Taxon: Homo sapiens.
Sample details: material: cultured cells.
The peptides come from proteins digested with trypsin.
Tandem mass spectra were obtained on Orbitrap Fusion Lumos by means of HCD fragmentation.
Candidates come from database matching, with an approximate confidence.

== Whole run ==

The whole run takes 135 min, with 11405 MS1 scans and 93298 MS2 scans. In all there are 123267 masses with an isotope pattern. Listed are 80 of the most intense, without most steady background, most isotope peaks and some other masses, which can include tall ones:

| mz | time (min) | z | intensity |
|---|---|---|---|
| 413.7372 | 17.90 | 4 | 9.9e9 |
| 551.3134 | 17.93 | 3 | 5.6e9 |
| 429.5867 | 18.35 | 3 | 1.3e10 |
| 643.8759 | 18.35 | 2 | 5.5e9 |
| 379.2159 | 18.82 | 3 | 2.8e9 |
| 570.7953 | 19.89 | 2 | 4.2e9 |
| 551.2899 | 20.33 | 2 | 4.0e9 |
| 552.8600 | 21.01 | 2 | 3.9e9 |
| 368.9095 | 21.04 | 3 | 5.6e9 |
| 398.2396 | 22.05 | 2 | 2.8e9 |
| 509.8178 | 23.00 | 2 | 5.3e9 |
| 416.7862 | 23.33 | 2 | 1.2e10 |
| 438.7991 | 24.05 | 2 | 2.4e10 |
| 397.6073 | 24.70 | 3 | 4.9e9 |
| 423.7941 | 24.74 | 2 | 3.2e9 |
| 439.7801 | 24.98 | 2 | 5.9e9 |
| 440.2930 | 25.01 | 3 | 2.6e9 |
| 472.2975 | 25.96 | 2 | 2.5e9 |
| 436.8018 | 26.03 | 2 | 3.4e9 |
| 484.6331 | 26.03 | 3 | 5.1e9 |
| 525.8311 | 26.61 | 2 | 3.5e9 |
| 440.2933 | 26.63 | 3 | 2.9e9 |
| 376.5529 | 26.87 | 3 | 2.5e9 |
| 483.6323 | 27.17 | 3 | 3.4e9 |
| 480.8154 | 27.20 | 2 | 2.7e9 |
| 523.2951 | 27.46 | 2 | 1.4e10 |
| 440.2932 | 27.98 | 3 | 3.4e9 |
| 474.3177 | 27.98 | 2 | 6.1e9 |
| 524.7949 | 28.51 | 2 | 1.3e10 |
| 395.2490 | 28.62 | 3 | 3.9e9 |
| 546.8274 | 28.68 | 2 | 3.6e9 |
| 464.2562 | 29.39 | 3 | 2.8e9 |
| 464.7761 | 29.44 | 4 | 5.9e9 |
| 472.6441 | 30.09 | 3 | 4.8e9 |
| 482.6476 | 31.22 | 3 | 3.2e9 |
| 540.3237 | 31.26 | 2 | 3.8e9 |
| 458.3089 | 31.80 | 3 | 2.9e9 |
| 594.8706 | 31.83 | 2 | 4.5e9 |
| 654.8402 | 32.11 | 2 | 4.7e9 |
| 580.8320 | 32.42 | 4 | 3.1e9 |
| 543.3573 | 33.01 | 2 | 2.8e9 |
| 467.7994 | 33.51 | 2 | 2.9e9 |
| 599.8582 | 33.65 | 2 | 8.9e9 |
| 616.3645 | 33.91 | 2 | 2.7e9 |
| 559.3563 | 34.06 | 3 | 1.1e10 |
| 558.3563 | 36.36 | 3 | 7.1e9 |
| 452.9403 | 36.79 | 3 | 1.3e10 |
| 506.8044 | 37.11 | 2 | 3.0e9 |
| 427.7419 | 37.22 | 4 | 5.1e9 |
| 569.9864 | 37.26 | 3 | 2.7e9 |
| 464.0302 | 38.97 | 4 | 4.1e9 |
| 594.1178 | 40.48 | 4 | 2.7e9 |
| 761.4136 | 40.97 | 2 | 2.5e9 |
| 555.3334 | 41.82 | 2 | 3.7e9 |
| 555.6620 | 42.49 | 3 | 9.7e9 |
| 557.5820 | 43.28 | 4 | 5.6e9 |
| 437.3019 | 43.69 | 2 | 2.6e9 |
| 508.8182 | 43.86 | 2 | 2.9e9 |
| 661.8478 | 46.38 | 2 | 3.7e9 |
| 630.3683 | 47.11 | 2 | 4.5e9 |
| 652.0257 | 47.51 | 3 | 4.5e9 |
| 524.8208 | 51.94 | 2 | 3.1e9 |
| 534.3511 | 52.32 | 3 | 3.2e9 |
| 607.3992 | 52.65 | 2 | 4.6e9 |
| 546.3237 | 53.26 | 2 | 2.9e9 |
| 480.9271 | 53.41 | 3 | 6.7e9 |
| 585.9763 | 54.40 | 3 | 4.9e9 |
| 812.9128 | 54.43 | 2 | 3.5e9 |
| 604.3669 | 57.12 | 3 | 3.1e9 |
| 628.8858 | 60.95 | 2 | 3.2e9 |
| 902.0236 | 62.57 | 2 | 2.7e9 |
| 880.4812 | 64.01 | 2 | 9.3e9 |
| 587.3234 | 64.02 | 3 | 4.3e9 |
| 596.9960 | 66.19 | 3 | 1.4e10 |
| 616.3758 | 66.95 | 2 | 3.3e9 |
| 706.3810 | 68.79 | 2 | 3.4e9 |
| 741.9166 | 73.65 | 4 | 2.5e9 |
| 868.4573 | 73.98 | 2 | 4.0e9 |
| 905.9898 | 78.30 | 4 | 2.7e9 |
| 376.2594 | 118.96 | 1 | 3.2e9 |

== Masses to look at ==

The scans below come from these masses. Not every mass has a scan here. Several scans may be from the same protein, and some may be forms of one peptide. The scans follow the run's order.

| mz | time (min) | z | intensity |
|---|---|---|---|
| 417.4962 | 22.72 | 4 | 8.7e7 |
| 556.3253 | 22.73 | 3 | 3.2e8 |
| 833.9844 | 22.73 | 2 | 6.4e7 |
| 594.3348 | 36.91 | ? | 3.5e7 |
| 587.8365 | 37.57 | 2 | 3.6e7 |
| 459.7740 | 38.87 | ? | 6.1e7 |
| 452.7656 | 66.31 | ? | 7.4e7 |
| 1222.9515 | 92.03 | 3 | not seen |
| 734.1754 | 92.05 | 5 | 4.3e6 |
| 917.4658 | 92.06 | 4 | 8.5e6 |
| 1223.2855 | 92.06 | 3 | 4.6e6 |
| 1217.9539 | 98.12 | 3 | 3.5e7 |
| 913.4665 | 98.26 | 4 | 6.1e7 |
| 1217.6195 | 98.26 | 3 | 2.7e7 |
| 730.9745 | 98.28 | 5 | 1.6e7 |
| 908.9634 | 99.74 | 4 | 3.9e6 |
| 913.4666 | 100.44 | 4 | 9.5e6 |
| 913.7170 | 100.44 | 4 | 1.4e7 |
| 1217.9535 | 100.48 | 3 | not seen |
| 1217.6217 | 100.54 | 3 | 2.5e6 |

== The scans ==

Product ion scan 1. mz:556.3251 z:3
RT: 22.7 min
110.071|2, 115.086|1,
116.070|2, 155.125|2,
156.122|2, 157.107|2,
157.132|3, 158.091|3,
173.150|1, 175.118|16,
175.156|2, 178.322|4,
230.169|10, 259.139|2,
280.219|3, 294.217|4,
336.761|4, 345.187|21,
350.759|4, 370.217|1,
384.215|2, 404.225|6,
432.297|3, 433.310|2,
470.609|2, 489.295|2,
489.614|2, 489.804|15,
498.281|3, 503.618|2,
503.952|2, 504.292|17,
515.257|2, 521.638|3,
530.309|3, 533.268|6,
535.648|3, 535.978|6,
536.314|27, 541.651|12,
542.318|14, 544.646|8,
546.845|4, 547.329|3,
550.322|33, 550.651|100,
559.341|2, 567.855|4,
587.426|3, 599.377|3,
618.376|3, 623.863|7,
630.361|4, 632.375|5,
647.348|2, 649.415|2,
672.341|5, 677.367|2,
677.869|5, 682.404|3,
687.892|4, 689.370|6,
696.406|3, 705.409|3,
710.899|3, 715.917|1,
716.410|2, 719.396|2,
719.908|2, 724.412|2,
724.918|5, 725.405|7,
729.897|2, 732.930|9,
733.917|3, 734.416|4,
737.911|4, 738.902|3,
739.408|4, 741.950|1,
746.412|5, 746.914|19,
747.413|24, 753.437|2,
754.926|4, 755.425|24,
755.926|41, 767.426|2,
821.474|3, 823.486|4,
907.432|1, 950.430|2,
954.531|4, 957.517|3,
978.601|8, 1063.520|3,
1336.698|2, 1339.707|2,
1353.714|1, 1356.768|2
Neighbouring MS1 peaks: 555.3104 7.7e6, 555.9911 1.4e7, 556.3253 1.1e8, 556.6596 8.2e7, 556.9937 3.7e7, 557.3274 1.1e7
First choice: [TMT6plex]-K[TMT6plex]IYDREQTR
Chance of being right: 99%
Explained peaks: 550.651 [parent-NH3+++], 550.322 [parent-H2O+++], 345.187 [y5++], 175.118 [y1], 489.804 [b4++], 230.169 [tag ion], 978.601 [b4], 623.863 [b6-NH3++], 404.225 [y3], 689.370 [y5], 533.268 [y4], 672.341 [y5-NH3], 632.375 [b6++], 294.217 [b1++], 687.892 [b7-NH3++], 567.855 [b5++], 350.759 [b2++], 587.426 [b1], 1063.520 [y8-NH3], 158.091 [y1-NH3], 696.406 [b7++], 950.430 [y7-NH3], 157.107 [y1-H2O], 559.341 [b5-NH3++], 515.257 [y4-H2O], 259.139 [y2-NH3]

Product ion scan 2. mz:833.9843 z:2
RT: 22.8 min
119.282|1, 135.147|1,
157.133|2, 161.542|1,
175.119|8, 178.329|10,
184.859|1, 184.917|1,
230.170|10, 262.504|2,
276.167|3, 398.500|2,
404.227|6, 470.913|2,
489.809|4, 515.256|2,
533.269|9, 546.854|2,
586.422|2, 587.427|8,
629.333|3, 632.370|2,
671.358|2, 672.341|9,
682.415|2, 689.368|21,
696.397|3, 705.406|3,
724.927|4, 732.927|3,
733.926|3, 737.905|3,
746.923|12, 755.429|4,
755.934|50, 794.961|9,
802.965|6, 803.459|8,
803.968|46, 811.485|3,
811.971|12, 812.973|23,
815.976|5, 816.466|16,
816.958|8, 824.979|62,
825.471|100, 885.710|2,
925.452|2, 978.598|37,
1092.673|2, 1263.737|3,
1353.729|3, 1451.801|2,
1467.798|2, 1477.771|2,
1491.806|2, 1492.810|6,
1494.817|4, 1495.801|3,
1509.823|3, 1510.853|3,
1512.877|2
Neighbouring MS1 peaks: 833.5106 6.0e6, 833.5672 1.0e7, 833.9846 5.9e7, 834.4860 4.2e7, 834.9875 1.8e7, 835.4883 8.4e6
Same neutral mass as scan 1, at another charge and at about the same time. Shared peaks include that scan's b4, b4++, b6++, b7++, y1, y3, y4 and y5.
First choice: [TMT6plex]-K[TMT6plex]IYDREQTR
Chance of being right: 99%
Explained peaks: 825.471 [parent-NH3++], 824.979 [parent-H2O++], 978.598 [b4], 689.368 [y5], 746.923 [b8++], 230.170 [tag ion], 672.341 [y5-NH3], 533.269 [y4], 175.119 [y1], 587.427 [b1], 404.227 [y3], 489.809 [b4++], 1263.737 [b6], 276.167 [y2], 696.397 [b7++], 632.370 [b6++], 515.256 [y4-H2O], 671.358 [y5-H2O]

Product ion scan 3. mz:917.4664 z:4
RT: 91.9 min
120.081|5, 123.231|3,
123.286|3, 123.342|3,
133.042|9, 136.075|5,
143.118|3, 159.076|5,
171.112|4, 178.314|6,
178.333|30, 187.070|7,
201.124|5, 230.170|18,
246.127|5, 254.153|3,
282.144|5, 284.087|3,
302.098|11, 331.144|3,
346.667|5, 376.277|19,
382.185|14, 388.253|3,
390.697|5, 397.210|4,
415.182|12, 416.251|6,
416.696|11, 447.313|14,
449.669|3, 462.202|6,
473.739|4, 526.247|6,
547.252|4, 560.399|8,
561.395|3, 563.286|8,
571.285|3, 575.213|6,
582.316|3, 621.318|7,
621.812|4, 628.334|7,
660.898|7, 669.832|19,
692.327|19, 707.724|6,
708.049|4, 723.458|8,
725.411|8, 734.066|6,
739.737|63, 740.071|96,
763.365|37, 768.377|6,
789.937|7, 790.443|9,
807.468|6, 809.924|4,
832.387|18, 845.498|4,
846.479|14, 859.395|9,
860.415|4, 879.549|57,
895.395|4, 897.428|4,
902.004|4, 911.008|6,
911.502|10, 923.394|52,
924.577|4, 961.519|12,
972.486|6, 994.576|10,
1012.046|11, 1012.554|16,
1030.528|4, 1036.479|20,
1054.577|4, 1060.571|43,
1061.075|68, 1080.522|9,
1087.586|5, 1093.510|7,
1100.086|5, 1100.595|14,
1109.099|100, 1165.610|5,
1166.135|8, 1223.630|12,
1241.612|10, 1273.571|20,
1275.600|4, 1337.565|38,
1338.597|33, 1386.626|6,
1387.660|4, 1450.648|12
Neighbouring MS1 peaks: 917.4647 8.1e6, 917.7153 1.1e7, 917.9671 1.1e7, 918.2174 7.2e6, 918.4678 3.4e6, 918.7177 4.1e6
First choice: [TMT6plex]-WM[Oxidation]EAC[Carbamidomethyl]LGEDLPPTTELEEGLRN[Deamidated]GVYLAK[TMT6plex]
Chance of being right: 98%
Explained peaks: 1109.099 [y18++], 740.071 [y18+++ isotope], 1061.075 [y17++ isotope], 739.737 [y18+++], 879.549 [y6], 923.394 [b5], 1060.571 [y17++], 1337.565 [b9], 763.365 [b4], 1036.479 [b6], 1273.571 [b9-CH4SO], 376.277 [y1], 692.327 [b3], 230.170 [tag ion], 1012.554 [y16++ isotope], 447.313 [y2], 1100.595 [y18-NH3++], 846.479 [y13++], 961.519 [y15++], 415.182 [internal-LGED], 1450.648 [b10], 1012.046 [y16++], 302.098 [internal-GED], 994.576 [y7], 911.502 [y14++ isotope], 133.042 [immonium C(cam)], 859.395 [b5-CH4SO], 790.443 [y12++ isotope], 563.286 [b2], 560.399 [y3], 725.411 [y11++], 723.458 [y4], 660.898 [y10++], 1093.510 [b7], 187.070 [internal-GE], 789.937 [y12++], 911.008 [y14++], 972.486 [b6-CH4SO], 526.247 [internal-PPTTE], 416.251 [b1], 136.075 [immonium Y], 1100.086 [y18-H2O++], 159.076 [internal-GE-CO], 171.112 [internal-LG], 397.210 [internal-PPTT], 902.004 [y14-H2O++], 895.395 [a5], 388.253 [a1], 284.087 [internal-GED-H2O], 331.144 [internal-C[Carbamidomethyl]LG], 143.118 [internal-LG-CO]

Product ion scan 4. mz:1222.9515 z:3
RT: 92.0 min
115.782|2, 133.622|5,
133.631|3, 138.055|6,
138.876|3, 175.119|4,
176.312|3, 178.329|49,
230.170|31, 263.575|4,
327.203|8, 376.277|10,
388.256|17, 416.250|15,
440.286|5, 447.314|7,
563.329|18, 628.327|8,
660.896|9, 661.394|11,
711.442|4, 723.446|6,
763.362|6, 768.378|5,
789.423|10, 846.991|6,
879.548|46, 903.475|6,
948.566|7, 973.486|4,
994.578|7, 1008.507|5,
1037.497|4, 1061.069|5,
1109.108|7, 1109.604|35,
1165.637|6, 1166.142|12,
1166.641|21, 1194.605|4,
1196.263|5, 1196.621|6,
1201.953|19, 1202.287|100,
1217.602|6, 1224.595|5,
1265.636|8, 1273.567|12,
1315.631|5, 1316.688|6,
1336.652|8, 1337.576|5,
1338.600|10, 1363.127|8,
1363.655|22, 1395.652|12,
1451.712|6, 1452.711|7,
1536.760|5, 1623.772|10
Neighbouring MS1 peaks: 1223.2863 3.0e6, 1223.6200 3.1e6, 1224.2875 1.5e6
Same neutral mass as scan 3, at another charge and at about the same time. The peaks in common include scan 3's b9, y1, y2, y4, y6, y7, y10++ and y18++.
First choice: [TMT6plex]-WM[Oxidation]EAC[Carbamidomethyl]LGEDLPPTTELEEGLRN[Deamidated]GVYLAK[TMT6plex]
Chance of being right: 90%
Explained peaks: 879.548 [y6], 230.170 [tag ion], 1166.641 [y19++ 2nd isotope], 388.256 [a1], 416.250 [b1], 1166.142 [y19++ isotope], 1273.567 [b9-CH4SO], 661.394 [y10++ isotope], 376.277 [y1], 660.896 [y10++], 628.327 [b3-CH4SO], 994.578 [y7], 447.314 [y2], 1109.108 [y18++], 1165.637 [y19++], 723.446 [y4], 763.362 [b4], 440.286 [y6++], 1337.576 [b9]

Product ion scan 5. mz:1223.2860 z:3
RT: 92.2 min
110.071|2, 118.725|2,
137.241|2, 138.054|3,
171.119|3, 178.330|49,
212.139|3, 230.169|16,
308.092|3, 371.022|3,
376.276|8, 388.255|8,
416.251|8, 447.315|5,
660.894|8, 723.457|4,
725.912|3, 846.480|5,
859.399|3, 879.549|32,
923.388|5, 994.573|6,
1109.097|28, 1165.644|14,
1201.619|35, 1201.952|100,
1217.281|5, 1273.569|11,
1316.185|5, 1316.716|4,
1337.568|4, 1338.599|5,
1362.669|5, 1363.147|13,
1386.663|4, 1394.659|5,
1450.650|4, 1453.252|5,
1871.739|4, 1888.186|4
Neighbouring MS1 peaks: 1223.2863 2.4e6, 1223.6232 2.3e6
First choice: [TMT6plex]-WM[Oxidation]EAC[Carbamidomethyl]LGEDLPPTTELEEGLRN[Deamidated]GVYLAK[TMT6plex] picked at isotope +1
Chance of being right: 90%
Explained peaks: 1201.952 [parent-CH4SO+++ isotope], 1201.619 [parent-CH4SO+++], 879.549 [y6], 1109.097 [y18++], 230.169 [tag ion], 1165.644 [y19++], 1273.569 [b9-CH4SO], 416.251 [b1], 376.276 [y1], 660.894 [y10++], 388.255 [a1], 994.573 [y7], 923.388 [b5], 447.315 [y2], 1316.185 [y22++], 1394.659 [b22++], 1217.281 [parent-NH3+++], 846.480 [y13++], 1386.663 [b10-CH4SO], 723.457 [y4], 1450.650 [b10], 1337.568 [b9], 859.399 [b5-CH4SO]

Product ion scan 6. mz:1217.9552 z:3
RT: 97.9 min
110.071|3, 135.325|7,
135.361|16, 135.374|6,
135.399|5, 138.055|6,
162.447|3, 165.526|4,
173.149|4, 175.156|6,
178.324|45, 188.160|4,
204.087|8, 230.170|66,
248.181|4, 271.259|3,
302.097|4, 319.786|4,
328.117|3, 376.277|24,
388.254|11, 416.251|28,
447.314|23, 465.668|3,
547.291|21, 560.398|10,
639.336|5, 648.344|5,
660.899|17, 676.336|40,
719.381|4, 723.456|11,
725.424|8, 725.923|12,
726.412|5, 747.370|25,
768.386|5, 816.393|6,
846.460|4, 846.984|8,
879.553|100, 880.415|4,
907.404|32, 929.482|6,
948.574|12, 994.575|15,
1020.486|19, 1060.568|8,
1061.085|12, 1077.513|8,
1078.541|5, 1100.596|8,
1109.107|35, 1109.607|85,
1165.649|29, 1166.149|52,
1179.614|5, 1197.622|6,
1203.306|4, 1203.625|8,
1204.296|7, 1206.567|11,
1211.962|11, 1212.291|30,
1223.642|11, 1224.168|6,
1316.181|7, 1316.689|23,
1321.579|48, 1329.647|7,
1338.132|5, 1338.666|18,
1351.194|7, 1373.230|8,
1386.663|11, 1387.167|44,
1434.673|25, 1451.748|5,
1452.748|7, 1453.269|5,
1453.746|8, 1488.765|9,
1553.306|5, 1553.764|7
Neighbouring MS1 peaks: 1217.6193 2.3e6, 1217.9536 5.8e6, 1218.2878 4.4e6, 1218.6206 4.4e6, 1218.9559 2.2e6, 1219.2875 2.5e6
First choice: [TMT6plex]-WMEAC[Carbamidomethyl]LGEDLPPTTELEEGLRN[Deamidated]GVYLAK[TMT6plex] picked at isotope +1
Chance of being right: 90%
Explained peaks: 879.553 [y6], 1109.607 [y18++ isotope], 230.170 [tag ion], 1166.149 [y19++ isotope], 1321.579 [b9], 1387.167 [b22++ isotope], 676.336 [b3], 1109.107 [y18++], 907.404 [b5], 1212.291 [parent-NH3+++ isotope], 1165.649 [y19++], 416.251 [b1], 1434.673 [b10], 747.370 [b4], 376.277 [y1], 447.314 [y2], 1316.689 [y22++ isotope], 547.291 [b2], 1020.486 [b6], 660.899 [y10++], 994.575 [y7], 725.923 [y11++ isotope], 388.254 [a1], 1211.962 [parent-NH3+++], 723.456 [y4], 1386.663 [b22++], 1206.567 [b8], 560.398 [y3], 1060.568 [y17++], 725.424 [y11++], 1100.596 [y18-NH3++], 1077.513 [b7], 1452.748 [y24++], 1316.181 [y22++], 648.344 [a3], 639.336 [internal-PPTTEL], 302.097 [internal-GED], 719.381 [a4]

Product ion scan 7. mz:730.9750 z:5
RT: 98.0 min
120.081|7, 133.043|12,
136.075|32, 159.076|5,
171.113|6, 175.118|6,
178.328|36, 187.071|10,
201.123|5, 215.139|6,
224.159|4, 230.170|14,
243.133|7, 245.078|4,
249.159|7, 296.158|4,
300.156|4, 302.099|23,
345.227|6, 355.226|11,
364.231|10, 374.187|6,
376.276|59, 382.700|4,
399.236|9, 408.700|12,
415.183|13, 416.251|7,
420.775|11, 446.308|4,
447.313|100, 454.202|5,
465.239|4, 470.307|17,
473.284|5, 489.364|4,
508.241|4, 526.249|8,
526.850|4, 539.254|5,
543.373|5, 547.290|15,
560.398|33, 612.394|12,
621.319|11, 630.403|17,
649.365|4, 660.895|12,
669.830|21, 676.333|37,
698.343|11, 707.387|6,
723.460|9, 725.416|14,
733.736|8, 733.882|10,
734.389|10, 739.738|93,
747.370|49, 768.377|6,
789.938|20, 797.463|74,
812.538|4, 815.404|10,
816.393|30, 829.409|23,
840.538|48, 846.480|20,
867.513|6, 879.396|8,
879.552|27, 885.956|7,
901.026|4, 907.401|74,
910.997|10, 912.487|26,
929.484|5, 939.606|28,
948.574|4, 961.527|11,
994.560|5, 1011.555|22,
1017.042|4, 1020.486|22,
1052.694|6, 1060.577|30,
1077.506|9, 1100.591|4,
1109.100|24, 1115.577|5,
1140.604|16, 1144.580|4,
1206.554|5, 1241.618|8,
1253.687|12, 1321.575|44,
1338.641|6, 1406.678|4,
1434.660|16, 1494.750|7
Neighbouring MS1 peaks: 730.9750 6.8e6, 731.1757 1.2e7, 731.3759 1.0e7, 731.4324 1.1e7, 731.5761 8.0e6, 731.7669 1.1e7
Relative to scan 4, the neutral mass is about 15.99 Da lighter. Recurring here: scan 4's b1, y1, y2, y4, y6, y10++ and y18++. Shifted by that mass: that scan's b4 to 747.370, b9 to 1321.575.
First choice: [TMT6plex]-WMEAC[Carbamidomethyl]LGEDLPPTTELEEGLRN[Deamidated]GVYLAK[TMT6plex]
Chance of being right: 95%
Explained peaks: 447.313 [y2], 739.738 [y18+++], 907.401 [b5], 376.276 [y1], 747.370 [b4], 1321.575 [b9], 676.333 [b3], 560.398 [y3], 136.075 [immonium Y], 1060.577 [y17++], 879.552 [y6], 1109.100 [y18++], 302.099 [internal-GED], 1020.486 [b6], 789.938 [y12++], 846.480 [y13++], 1434.660 [b10], 547.290 [b2], 230.170 [tag ion], 725.416 [y11++], 415.183 [internal-LGED], 660.895 [y10++], 133.043 [immonium C(cam)], 961.527 [y15++], 187.071 [internal-GE], 910.997 [y14++], 1077.506 [b7], 723.460 [y4], 526.249 [internal-PPTTE], 243.133 [internal-EL], 416.251 [b1], 171.113 [internal-LG], 707.387 [y17+++], 215.139 [internal-EL-CO], 1206.554 [b8], 159.076 [internal-GE-CO], 543.373 [y3-NH3], 1100.591 [y18-NH3++], 296.158 [internal-PPT], 245.078 [internal-ED], 300.156 [internal-LGE], 224.159 [y2++]

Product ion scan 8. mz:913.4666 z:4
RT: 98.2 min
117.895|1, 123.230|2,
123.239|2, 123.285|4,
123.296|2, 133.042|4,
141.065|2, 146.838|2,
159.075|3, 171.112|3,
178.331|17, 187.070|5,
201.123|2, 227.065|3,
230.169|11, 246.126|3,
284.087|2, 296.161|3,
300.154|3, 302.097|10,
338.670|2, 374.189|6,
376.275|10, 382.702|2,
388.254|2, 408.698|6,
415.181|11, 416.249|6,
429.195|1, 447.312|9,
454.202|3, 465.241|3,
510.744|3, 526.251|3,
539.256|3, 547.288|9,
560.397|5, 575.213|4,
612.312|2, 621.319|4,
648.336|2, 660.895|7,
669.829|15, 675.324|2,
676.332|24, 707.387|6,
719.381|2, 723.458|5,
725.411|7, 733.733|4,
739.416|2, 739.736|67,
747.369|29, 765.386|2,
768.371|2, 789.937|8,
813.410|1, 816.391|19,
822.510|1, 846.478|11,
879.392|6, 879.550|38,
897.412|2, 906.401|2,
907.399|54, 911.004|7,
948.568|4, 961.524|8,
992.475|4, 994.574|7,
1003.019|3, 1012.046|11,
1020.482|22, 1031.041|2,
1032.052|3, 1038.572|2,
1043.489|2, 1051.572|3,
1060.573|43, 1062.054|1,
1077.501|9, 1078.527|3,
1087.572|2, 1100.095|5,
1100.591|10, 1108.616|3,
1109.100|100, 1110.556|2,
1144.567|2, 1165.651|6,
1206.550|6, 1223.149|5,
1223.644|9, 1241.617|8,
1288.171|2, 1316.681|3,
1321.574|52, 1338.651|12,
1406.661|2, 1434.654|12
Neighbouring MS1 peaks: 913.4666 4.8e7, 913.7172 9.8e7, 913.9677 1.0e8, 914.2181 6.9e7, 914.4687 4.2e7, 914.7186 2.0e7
Same neutral mass as scan 7, at another charge and at about the same time. Shared peaks include that scan's y12++, y13++, y14++, y15++, y17++, y17+++, y18++ and y18+++.
First choice: [TMT6plex]-WMEAC[Carbamidomethyl]LGEDLPPTTELEEGLRN[Deamidated]GVYLAK[TMT6plex]
Chance of being right: 98%
Explained peaks: 1109.100 [y18++], 739.736 [y18+++], 907.399 [b5], 1321.574 [b9], 1060.573 [y17++], 879.550 [y6], 747.369 [b4], 676.332 [b3], 1020.482 [b6], 1434.654 [b10], 1012.046 [y16++], 230.169 [tag ion], 846.478 [y13++], 415.181 [internal-LGED], 302.097 [internal-GED], 1100.591 [y18-NH3++], 376.275 [y1], 447.312 [y2], 1223.644 [y20++ isotope], 1077.501 [b7], 547.288 [b2], 789.937 [y12++], 961.524 [y15++], 994.574 [y7], 725.411 [y11++], 660.895 [y10++], 911.004 [y14++], 416.249 [b1], 707.387 [y17+++], 1165.651 [y19++], 1206.550 [b8], 187.070 [internal-GE], 723.458 [y4], 560.397 [y3], 1100.095 [y18-H2O++], 1223.149 [y20++], 133.042 [immonium C(cam)], 159.075 [internal-GE-CO], 296.161 [internal-PPT], 300.154 [internal-LGE], 526.251 [internal-PPTTE], 171.112 [internal-LG], 1051.572 [y17-H2O++], 648.336 [a3], 284.087 [internal-GED-H2O], 1406.661 [b23-NH3++], 388.254 [a1], 429.195 [internal-PTTE]

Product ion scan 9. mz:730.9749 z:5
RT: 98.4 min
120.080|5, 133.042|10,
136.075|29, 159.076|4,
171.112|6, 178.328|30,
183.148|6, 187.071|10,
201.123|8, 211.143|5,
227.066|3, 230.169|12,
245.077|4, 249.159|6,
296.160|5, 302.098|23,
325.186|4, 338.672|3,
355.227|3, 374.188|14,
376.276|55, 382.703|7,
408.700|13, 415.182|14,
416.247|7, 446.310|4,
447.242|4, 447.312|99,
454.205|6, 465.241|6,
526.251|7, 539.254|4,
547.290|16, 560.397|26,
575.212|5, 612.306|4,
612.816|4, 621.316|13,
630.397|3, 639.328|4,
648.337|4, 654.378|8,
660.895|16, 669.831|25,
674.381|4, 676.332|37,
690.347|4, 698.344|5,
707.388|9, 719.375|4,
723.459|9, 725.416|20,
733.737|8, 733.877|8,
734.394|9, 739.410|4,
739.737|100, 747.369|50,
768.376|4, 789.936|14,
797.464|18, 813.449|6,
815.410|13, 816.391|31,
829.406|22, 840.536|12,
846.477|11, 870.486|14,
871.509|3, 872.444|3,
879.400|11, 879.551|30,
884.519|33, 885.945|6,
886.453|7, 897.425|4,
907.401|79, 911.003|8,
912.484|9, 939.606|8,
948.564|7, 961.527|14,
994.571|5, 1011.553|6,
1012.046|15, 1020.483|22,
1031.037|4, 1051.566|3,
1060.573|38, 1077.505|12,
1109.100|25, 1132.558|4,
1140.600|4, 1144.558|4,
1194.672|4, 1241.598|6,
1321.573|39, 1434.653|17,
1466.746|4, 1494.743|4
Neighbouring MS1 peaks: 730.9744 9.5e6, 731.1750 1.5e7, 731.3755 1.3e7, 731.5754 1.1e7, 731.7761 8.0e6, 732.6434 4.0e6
The same precursor as scan 7 and at about the same time. Recurring here: that scan's y12++, y13++, y14++, y15++, y17++, y17+++, y18++ and y18+++.
First choice: [TMT6plex]-WMEAC[Carbamidomethyl]LGEDLPPTTELEEGLRN[Deamidated]GVYLAK[TMT6plex]
Chance of being right: 99%
Explained peaks: 739.737 [y18+++], 447.312 [y2], 907.401 [b5], 376.276 [y1], 747.369 [b4], 1321.573 [b9], 1060.573 [y17++], 676.332 [b3], 879.551 [y6], 136.075 [immonium Y], 560.397 [y3], 1109.100 [y18++], 302.098 [internal-GED], 1020.483 [b6], 725.416 [y11++], 1434.653 [b10], 660.895 [y10++], 547.290 [b2], 1012.046 [y16++], 789.936 [y12++], 961.527 [y15++], 415.182 [internal-LGED], 1077.505 [b7], 230.169 [tag ion], 879.400 [a5], 846.477 [y13++], 187.071 [internal-GE], 133.042 [immonium C(cam)], 707.388 [y17+++], 723.459 [y4], 911.003 [y14++], 526.251 [internal-PPTTE], 416.247 [b1], 183.148 [internal-LP-CO], 171.112 [internal-LG], 211.143 [internal-LP], 994.571 [y7], 296.160 [internal-PPT], 719.375 [a4], 245.077 [internal-ED], 159.076 [internal-GE-CO], 648.337 [a3], 227.066 [internal-ED-H2O], 1051.566 [y17-H2O++]

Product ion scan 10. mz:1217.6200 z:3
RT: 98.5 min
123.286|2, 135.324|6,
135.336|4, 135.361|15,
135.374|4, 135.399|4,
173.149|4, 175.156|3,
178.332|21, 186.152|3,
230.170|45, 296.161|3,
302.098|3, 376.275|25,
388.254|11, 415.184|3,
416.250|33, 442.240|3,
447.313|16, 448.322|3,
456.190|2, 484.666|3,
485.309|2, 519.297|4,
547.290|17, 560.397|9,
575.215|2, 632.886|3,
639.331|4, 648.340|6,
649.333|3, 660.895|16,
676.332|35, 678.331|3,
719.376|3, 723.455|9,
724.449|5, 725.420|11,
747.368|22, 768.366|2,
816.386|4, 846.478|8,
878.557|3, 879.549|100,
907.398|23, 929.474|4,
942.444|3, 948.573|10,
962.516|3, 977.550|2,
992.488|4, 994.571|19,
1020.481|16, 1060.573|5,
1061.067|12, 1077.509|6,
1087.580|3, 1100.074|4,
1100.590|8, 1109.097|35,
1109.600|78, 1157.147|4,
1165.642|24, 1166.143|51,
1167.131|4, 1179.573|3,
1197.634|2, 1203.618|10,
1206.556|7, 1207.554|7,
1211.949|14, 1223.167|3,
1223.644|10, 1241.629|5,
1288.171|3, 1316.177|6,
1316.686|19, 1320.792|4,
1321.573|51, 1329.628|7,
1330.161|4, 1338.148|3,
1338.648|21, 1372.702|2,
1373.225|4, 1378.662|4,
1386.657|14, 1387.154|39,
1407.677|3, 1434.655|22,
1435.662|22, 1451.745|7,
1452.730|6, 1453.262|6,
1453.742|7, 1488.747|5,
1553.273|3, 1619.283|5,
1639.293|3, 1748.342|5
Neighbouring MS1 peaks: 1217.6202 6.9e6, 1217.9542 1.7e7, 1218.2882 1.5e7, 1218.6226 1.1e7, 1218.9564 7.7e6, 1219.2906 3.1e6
Same neutral mass as scan 9, at another charge and at about the same time. The peaks in common include that scan's y4, y6, y7, y10++, y11++, y13++, y17++ and y18++.
First choice: [TMT6plex]-WMEAC[Carbamidomethyl]LGEDLPPTTELEEGLRN[Deamidated]GVYLAK[TMT6plex]
Chance of being right: 99%
Explained peaks: 879.549 [y6], 1109.600 [y18++ isotope], 1166.143 [y19++ isotope], 1321.573 [b9], 230.170 [tag ion], 1387.154 [b22++ isotope], 1109.097 [y18++], 676.332 [b3], 416.250 [b1], 376.275 [y1], 1165.642 [y19++], 907.398 [b5], 1435.662 [b10 isotope], 1434.655 [b10], 747.368 [b4], 994.571 [y7], 547.290 [b2], 1020.481 [b6], 447.313 [y2], 660.895 [y10++], 1386.657 [b22++], 1211.949 [parent-NH3+++], 1061.067 [y17++ isotope], 725.420 [y11++], 388.254 [a1], 723.455 [y4], 560.397 [y3], 1100.590 [y18-NH3++], 846.478 [y13++], 1207.554 [b8 isotope], 1206.556 [b8], 1077.509 [b7], 648.340 [a3], 1316.177 [y22++], 1060.573 [y17++], 992.488 [a6], 639.331 [internal-PPTTEL], 1320.792 [y10], 519.297 [a2], 302.098 [internal-GED], 415.184 [internal-LGED], 442.240 [internal-GLRN[Deamidated]], 719.376 [a4], 1223.167 [y20++], 296.161 [internal-PPT], 977.550 [y7-NH3]

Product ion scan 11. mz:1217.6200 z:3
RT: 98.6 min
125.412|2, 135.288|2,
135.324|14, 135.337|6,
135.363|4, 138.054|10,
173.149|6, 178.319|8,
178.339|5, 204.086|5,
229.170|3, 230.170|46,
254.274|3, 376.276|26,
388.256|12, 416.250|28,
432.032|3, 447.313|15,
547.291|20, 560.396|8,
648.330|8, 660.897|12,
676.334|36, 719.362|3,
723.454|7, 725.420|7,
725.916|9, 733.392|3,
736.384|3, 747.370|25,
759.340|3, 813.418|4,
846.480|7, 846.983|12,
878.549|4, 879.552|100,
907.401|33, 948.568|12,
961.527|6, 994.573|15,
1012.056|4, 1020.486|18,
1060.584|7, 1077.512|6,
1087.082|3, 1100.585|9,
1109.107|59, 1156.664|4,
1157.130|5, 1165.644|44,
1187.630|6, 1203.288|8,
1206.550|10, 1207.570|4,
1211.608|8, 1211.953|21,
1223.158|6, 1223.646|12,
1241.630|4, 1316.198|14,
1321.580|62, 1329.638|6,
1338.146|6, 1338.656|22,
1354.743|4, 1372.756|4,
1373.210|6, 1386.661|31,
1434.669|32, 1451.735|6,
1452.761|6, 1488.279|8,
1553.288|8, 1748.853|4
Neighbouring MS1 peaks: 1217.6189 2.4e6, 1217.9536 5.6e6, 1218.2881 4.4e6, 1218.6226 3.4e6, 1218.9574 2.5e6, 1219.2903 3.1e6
The same precursor as scan 10 and at about the same time. Shared peaks include that scan's y10++, y11++, y13++, y17++, y18++, y19++, y20++ and y22++.
First choice: [TMT6plex]-WMEAC[Carbamidomethyl]LGEDLPPTTELEEGLRN[Deamidated]GVYLAK[TMT6plex]
Chance of being right: 99%
Explained peaks: 879.552 [y6], 1321.580 [b9], 1109.107 [y18++], 230.170 [tag ion], 1165.644 [y19++], 676.334 [b3], 907.401 [b5], 1434.669 [b10], 1386.661 [b22++], 416.250 [b1], 376.276 [y1], 747.370 [b4], 1211.953 [parent-NH3+++], 547.291 [b2], 1020.486 [b6], 447.313 [y2], 994.573 [y7], 1316.198 [y22++], 660.897 [y10++], 846.983 [y13++ isotope], 388.256 [a1], 1206.550 [b8], 725.916 [y11++ isotope], 1100.585 [y18-NH3++], 560.396 [y3], 1488.279 [y25++], 1211.608 [parent-H2O+++], 846.480 [y13++], 723.454 [y4], 725.420 [y11++], 1060.584 [y17++], 1452.761 [y24++], 1223.158 [y20++], 1077.512 [b7], 961.527 [y15++], 1157.130 [y19-NH3++], 1012.056 [y16++]

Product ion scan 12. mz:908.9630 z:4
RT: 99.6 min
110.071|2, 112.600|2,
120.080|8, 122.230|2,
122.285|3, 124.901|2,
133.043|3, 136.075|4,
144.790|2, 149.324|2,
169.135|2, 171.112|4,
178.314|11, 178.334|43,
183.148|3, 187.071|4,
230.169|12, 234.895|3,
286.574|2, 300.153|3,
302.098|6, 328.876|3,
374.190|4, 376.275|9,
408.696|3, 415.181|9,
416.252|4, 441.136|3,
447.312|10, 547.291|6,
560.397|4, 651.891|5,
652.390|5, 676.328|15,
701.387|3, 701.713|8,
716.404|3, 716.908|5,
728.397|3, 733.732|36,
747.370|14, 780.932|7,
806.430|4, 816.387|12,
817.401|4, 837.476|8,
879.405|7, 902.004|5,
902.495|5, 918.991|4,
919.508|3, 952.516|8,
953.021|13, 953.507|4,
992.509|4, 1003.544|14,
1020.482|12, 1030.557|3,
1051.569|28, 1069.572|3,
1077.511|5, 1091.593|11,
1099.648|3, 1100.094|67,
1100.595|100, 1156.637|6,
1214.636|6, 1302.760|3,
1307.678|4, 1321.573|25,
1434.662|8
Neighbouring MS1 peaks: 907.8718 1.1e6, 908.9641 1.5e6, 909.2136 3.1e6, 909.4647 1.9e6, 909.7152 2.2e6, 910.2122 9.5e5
Relative to scan 8, this peptide measures about 18.01 Da lighter. Shared peaks include scan 8's b4, b6, b7, b9, b10, y1, y2 and y3. Moved by the same mass, divided by the ion's charge: scan 8's y10++ to 651.891, y11++ to 716.404, y12++ to 780.932, y13++ to 837.476, y14++ to 902.004.
First choice: [TMT6plex]-WMEAC[Carbamidomethyl]LGEDLPPTTELEEGLRN[Ammonia-loss]GVYLAK[TMT6plex]
Chance of being right: 65%
Lower-ranked matches: something else (prob. 35%)
Explained peaks: 1100.595 [y18++ isotope], 1100.094 [y18++], 733.732 [y18+++], 1051.569 [y17++], 1321.573 [b9], 676.328 [b3], 747.370 [b4], 953.021 [y15++ isotope], 1020.482 [b6], 230.169 [tag ion], 1091.593 [y18-NH3++], 447.312 [y2], 376.275 [y1], 415.181 [internal-LGED], 1434.662 [b10], 837.476 [y13++], 952.516 [y15++], 780.932 [y12++], 302.098 [internal-GED], 1156.637 [y19++], 547.291 [b2], 652.390 [y10++ isotope], 1077.511 [b7], 651.891 [y10++], 716.908 [y11++ isotope], 902.004 [y14++], 136.075 [immonium Y], 171.112 [internal-LG], 187.071 [internal-GE], 416.252 [b1], 560.397 [y3], 133.043 [immonium C(cam)], 1302.760 [y10], 716.404 [y11++], 701.387 [y17+++], 300.153 [internal-LGE]

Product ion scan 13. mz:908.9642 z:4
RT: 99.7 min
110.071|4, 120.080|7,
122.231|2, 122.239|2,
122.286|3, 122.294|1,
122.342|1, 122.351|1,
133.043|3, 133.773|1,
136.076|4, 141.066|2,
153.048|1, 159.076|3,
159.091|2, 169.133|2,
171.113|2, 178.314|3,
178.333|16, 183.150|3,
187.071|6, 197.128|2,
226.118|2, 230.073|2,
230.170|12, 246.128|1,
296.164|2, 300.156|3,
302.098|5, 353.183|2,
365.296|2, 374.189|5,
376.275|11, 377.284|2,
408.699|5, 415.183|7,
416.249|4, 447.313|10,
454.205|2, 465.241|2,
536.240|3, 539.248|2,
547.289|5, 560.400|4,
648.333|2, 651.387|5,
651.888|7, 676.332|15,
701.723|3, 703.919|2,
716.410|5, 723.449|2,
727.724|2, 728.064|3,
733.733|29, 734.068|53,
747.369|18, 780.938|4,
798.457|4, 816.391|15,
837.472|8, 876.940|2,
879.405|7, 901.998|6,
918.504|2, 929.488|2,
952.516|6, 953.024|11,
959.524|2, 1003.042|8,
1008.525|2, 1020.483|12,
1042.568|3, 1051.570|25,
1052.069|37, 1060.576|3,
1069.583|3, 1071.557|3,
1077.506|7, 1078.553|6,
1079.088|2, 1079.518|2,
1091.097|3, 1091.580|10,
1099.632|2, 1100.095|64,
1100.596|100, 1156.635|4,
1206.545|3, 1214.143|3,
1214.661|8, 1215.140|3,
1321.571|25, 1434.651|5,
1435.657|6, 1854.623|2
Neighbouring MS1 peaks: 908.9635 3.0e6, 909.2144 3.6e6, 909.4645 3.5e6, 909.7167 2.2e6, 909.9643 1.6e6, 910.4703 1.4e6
Against scan 8, the neutral mass is about 18.01 Da lighter. Recurring here: scan 8's b6, b7, b8, b9, b10, y1, y2 and y3. Moved by the same mass, divided by the ion's charge: that scan's y10++ to 651.888, y11++ to 716.410, y12++ to 780.938, y13++ to 837.472, y14++ to 901.998.
First choice: [TMT6plex]-WMEAC[Carbamidomethyl]LGEDLPPTTELEEGLRN[Ammonia-loss]GVYLAK[TMT6plex]
Chance of being right: 70%
Lower-ranked matches: something else (prob. 30%)
Explained peaks: 1100.596 [y18++ isotope], 1100.095 [y18++], 734.068 [y18+++ isotope], 1052.069 [y17++ isotope], 733.733 [y18+++], 1051.570 [y17++], 1321.571 [b9], 747.369 [b4], 676.332 [b3], 1020.483 [b6], 230.170 [tag ion], 953.024 [y15++ isotope], 376.275 [y1], 447.313 [y2], 1091.580 [y18-NH3++], 837.472 [y13++], 1003.042 [y16++], 651.888 [y10++], 415.183 [internal-LGED], 1077.506 [b7], 901.998 [y14++], 952.516 [y15++], 187.071 [internal-GE], 1435.657 [b10 isotope], 716.410 [y11++], 302.098 [internal-GED], 547.289 [b2], 1434.651 [b10], 1156.635 [y19++], 780.938 [y12++], 416.249 [b1], 560.400 [y3], 136.076 [immonium Y], 133.043 [immonium C(cam)], 1206.545 [b8], 1091.097 [y18-H2O++], 1042.568 [y17-H2O++], 300.156 [internal-LGE], 159.076 [internal-GE-CO], 1214.143 [y20++], 159.091 [immonium W], 648.333 [a3], 171.113 [internal-LG]

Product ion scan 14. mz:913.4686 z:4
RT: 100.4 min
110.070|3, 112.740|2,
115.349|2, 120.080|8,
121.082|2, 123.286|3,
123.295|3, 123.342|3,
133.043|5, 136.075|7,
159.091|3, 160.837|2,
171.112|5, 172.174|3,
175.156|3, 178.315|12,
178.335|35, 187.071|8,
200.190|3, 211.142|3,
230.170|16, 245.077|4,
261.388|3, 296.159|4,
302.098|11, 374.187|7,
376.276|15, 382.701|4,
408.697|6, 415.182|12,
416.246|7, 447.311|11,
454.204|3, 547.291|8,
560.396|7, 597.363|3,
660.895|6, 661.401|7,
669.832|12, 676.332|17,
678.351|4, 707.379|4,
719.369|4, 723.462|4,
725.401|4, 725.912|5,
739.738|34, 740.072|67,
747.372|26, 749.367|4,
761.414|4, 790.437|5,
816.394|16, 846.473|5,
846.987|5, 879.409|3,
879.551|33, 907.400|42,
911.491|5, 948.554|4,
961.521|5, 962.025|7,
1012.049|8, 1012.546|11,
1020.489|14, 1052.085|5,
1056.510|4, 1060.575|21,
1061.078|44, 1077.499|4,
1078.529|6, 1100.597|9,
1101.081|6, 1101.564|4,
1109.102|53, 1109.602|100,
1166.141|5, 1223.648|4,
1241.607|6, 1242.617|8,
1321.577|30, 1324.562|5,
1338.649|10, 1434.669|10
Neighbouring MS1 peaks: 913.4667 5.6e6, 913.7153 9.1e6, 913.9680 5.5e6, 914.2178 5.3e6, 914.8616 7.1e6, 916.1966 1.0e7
Same neutral mass as scan 7, in a different charge state, but 2 min later. Recurring here: scan 7's y6, y10++, y13++, y15++, y17++, y17+++, y18++ and y18+++.
First choice: [TMT6plex]-WMEAC[Carbamidomethyl]LGEDLPPTTELEEGLRN[Deamidated]GVYLAK[TMT6plex]
Chance of being right: 98%
Explained peaks: 1109.602 [y18++ isotope], 740.072 [y18+++ isotope], 1109.102 [y18++], 1061.078 [y17++ isotope], 907.400 [b5], 739.738 [y18+++], 879.551 [y6], 1321.577 [b9], 747.372 [b4], 1060.575 [y17++], 676.332 [b3], 230.170 [tag ion], 376.276 [y1], 1020.489 [b6], 415.182 [internal-LGED], 302.098 [internal-GED], 447.311 [y2], 1012.546 [y16++ isotope], 1434.669 [b10], 1100.597 [y18-NH3++], 547.291 [b2], 1012.049 [y16++], 187.071 [internal-GE], 962.025 [y15++ isotope], 560.396 [y3], 661.401 [y10++ isotope], 136.075 [immonium Y], 416.246 [b1], 660.895 [y10++], 171.112 [internal-LG], 846.473 [y13++], 133.043 [immonium C(cam)], 961.521 [y15++], 723.462 [y4], 1077.499 [b7], 707.379 [y17+++], 245.077 [internal-ED], 296.159 [internal-PPT], 159.091 [immonium W], 879.409 [a5]

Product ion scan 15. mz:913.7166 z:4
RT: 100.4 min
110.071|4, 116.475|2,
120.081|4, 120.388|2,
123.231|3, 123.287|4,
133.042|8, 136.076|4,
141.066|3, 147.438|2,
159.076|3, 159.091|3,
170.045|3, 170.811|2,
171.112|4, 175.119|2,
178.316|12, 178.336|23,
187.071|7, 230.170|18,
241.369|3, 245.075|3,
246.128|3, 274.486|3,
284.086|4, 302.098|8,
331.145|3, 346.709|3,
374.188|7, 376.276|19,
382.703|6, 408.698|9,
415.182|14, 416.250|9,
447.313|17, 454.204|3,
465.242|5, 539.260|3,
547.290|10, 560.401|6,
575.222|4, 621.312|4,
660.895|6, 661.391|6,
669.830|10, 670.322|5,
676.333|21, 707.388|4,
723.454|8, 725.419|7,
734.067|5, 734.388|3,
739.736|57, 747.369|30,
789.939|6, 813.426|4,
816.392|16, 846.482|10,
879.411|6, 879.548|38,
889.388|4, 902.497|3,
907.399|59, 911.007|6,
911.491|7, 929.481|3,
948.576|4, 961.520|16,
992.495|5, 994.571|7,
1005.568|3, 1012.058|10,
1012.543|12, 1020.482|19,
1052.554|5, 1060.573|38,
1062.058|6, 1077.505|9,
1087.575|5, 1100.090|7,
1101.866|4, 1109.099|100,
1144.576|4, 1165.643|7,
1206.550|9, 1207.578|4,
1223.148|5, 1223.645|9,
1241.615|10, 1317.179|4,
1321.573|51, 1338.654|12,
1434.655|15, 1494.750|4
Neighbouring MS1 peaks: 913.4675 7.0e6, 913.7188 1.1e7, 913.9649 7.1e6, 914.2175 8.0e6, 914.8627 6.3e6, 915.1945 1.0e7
First choice: [TMT6plex]-WMEAC[Carbamidomethyl]LGEDLPPTTELEEGLRN[Deamidated]GVYLAK[TMT6plex] picked at isotope +1
Chance of being right: 90%
Explained peaks: 1109.099 [y18++], 907.399 [b5], 739.736 [y18+++], 1321.573 [b9], 879.548 [y6], 1060.573 [y17++], 747.369 [b4], 676.333 [b3], 376.276 [y1], 1020.482 [b6], 230.170 [tag ion], 447.313 [y2], 961.520 [y15++], 1434.655 [b10], 415.182 [internal-LGED], 846.482 [y13++], 1012.058 [y16++], 547.290 [b2], 1223.645 [y20++ isotope], 1077.505 [b7], 416.250 [b1], 1206.550 [b8], 302.098 [internal-GED], 723.454 [y4], 133.042 [immonium C(cam)], 725.419 [y11++], 1100.090 [y18-H2O++], 187.071 [internal-GE], 1165.643 [y19++], 994.571 [y7], 661.391 [y10++ isotope], 560.401 [y3], 789.939 [y12++], 879.411 [a5], 911.007 [y14++], 660.895 [y10++], 1223.148 [y20++], 992.495 [a6], 889.388 [b5-H2O], 707.388 [y17+++], 136.076 [immonium Y], 284.086 [internal-GED-H2O], 171.112 [internal-LG], 159.076 [internal-GE-CO], 331.145 [internal-C[Carbamidomethyl]LG], 902.497 [y14-NH3++], 245.075 [internal-ED], 159.091 [immonium W]

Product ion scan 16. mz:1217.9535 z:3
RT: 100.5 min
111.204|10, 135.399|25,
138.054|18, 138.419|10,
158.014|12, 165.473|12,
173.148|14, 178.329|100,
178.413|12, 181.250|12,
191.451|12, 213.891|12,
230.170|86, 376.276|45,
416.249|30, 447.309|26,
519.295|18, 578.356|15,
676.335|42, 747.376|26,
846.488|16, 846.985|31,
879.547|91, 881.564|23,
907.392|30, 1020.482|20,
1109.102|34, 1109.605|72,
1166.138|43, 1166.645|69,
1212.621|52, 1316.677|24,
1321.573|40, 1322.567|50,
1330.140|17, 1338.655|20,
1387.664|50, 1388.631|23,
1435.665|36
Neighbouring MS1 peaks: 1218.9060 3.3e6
First choice: [TMT6plex]-WMEAC[Carbamidomethyl]LGEDLPPTTELEEGLRN[Deamidated]GVYLAK[TMT6plex] picked at isotope +1
Chance of being right: 90%
Explained peaks: 879.547 [y6], 230.170 [tag ion], 1109.605 [y18++ isotope], 1322.567 [b9 isotope], 376.276 [y1], 676.335 [b3], 1321.573 [b9], 1109.102 [y18++], 846.985 [y13++ isotope], 907.392 [b5], 416.249 [b1], 447.309 [y2], 747.376 [b4], 1020.482 [b6], 519.295 [a2], 846.488 [y13++]

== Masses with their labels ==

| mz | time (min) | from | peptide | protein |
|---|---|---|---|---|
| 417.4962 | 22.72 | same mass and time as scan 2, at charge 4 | [TMT6plex]-K[TMT6plex]IYDREQTR | IQGAP1 |
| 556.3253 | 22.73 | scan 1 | [TMT6plex]-K[TMT6plex]IYDREQTR | IQGAP1 |
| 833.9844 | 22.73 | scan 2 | [TMT6plex]-K[TMT6plex]IYDREQTR | IQGAP1 |
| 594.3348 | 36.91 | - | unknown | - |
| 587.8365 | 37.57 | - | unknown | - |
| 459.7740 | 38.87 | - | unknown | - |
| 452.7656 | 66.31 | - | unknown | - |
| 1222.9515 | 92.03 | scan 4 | [TMT6plex]-WM[Oxidation]EAC[Carbamidomethyl]LGEDLPPTTELEEGLRN[Deamidated]GVYLAK[TMT6plex] | IQGAP1 |
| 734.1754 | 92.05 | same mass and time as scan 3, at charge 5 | [TMT6plex]-WM[Oxidation]EAC[Carbamidomethyl]LGEDLPPTTELEEGLRN[Deamidated]GVYLAK[TMT6plex] | IQGAP1 |
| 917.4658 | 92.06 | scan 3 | [TMT6plex]-WM[Oxidation]EAC[Carbamidomethyl]LGEDLPPTTELEEGLRN[Deamidated]GVYLAK[TMT6plex] | IQGAP1 |
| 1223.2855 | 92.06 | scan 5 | [TMT6plex]-WM[Oxidation]EAC[Carbamidomethyl]LGEDLPPTTELEEGLRN[Deamidated]GVYLAK[TMT6plex] picked at isotope +1 | IQGAP1 |
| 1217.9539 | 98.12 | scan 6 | [TMT6plex]-WMEAC[Carbamidomethyl]LGEDLPPTTELEEGLRN[Deamidated]GVYLAK[TMT6plex] picked at isotope +1 | IQGAP1 |
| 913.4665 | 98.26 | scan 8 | [TMT6plex]-WMEAC[Carbamidomethyl]LGEDLPPTTELEEGLRN[Deamidated]GVYLAK[TMT6plex] | IQGAP1 |
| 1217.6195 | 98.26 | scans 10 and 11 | [TMT6plex]-WMEAC[Carbamidomethyl]LGEDLPPTTELEEGLRN[Deamidated]GVYLAK[TMT6plex] | IQGAP1 |
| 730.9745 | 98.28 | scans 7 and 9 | [TMT6plex]-WMEAC[Carbamidomethyl]LGEDLPPTTELEEGLRN[Deamidated]GVYLAK[TMT6plex] | IQGAP1 |
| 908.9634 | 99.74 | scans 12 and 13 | [TMT6plex]-WMEAC[Carbamidomethyl]LGEDLPPTTELEEGLRN[Ammonia-loss]GVYLAK[TMT6plex] (uncertain) | IQGAP1, if the peptide is right |
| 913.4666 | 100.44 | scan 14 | [TMT6plex]-WMEAC[Carbamidomethyl]LGEDLPPTTELEEGLRN[Deamidated]GVYLAK[TMT6plex] | IQGAP1 |
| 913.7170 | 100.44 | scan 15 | [TMT6plex]-WMEAC[Carbamidomethyl]LGEDLPPTTELEEGLRN[Deamidated]GVYLAK[TMT6plex] picked at isotope +1 | IQGAP1 |
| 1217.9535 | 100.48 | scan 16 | [TMT6plex]-WMEAC[Carbamidomethyl]LGEDLPPTTELEEGLRN[Deamidated]GVYLAK[TMT6plex] picked at isotope +1 | IQGAP1 |
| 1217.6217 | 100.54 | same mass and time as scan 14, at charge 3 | [TMT6plex]-WMEAC[Carbamidomethyl]LGEDLPPTTELEEGLRN[Deamidated]GVYLAK[TMT6plex] | IQGAP1 |

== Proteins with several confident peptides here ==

- Scans 1, 2, 3, 4, 5, 6, 7, 8, 9, 10, 11, 14, 15 and 16: 2 peptides of Ras GTPase-activating-like protein IQGAP1 (IQGAP1, P46940). These scans cover residues 53-80 and 94-102 of its 1657 residues. Scans 12 and 13 may belong here too.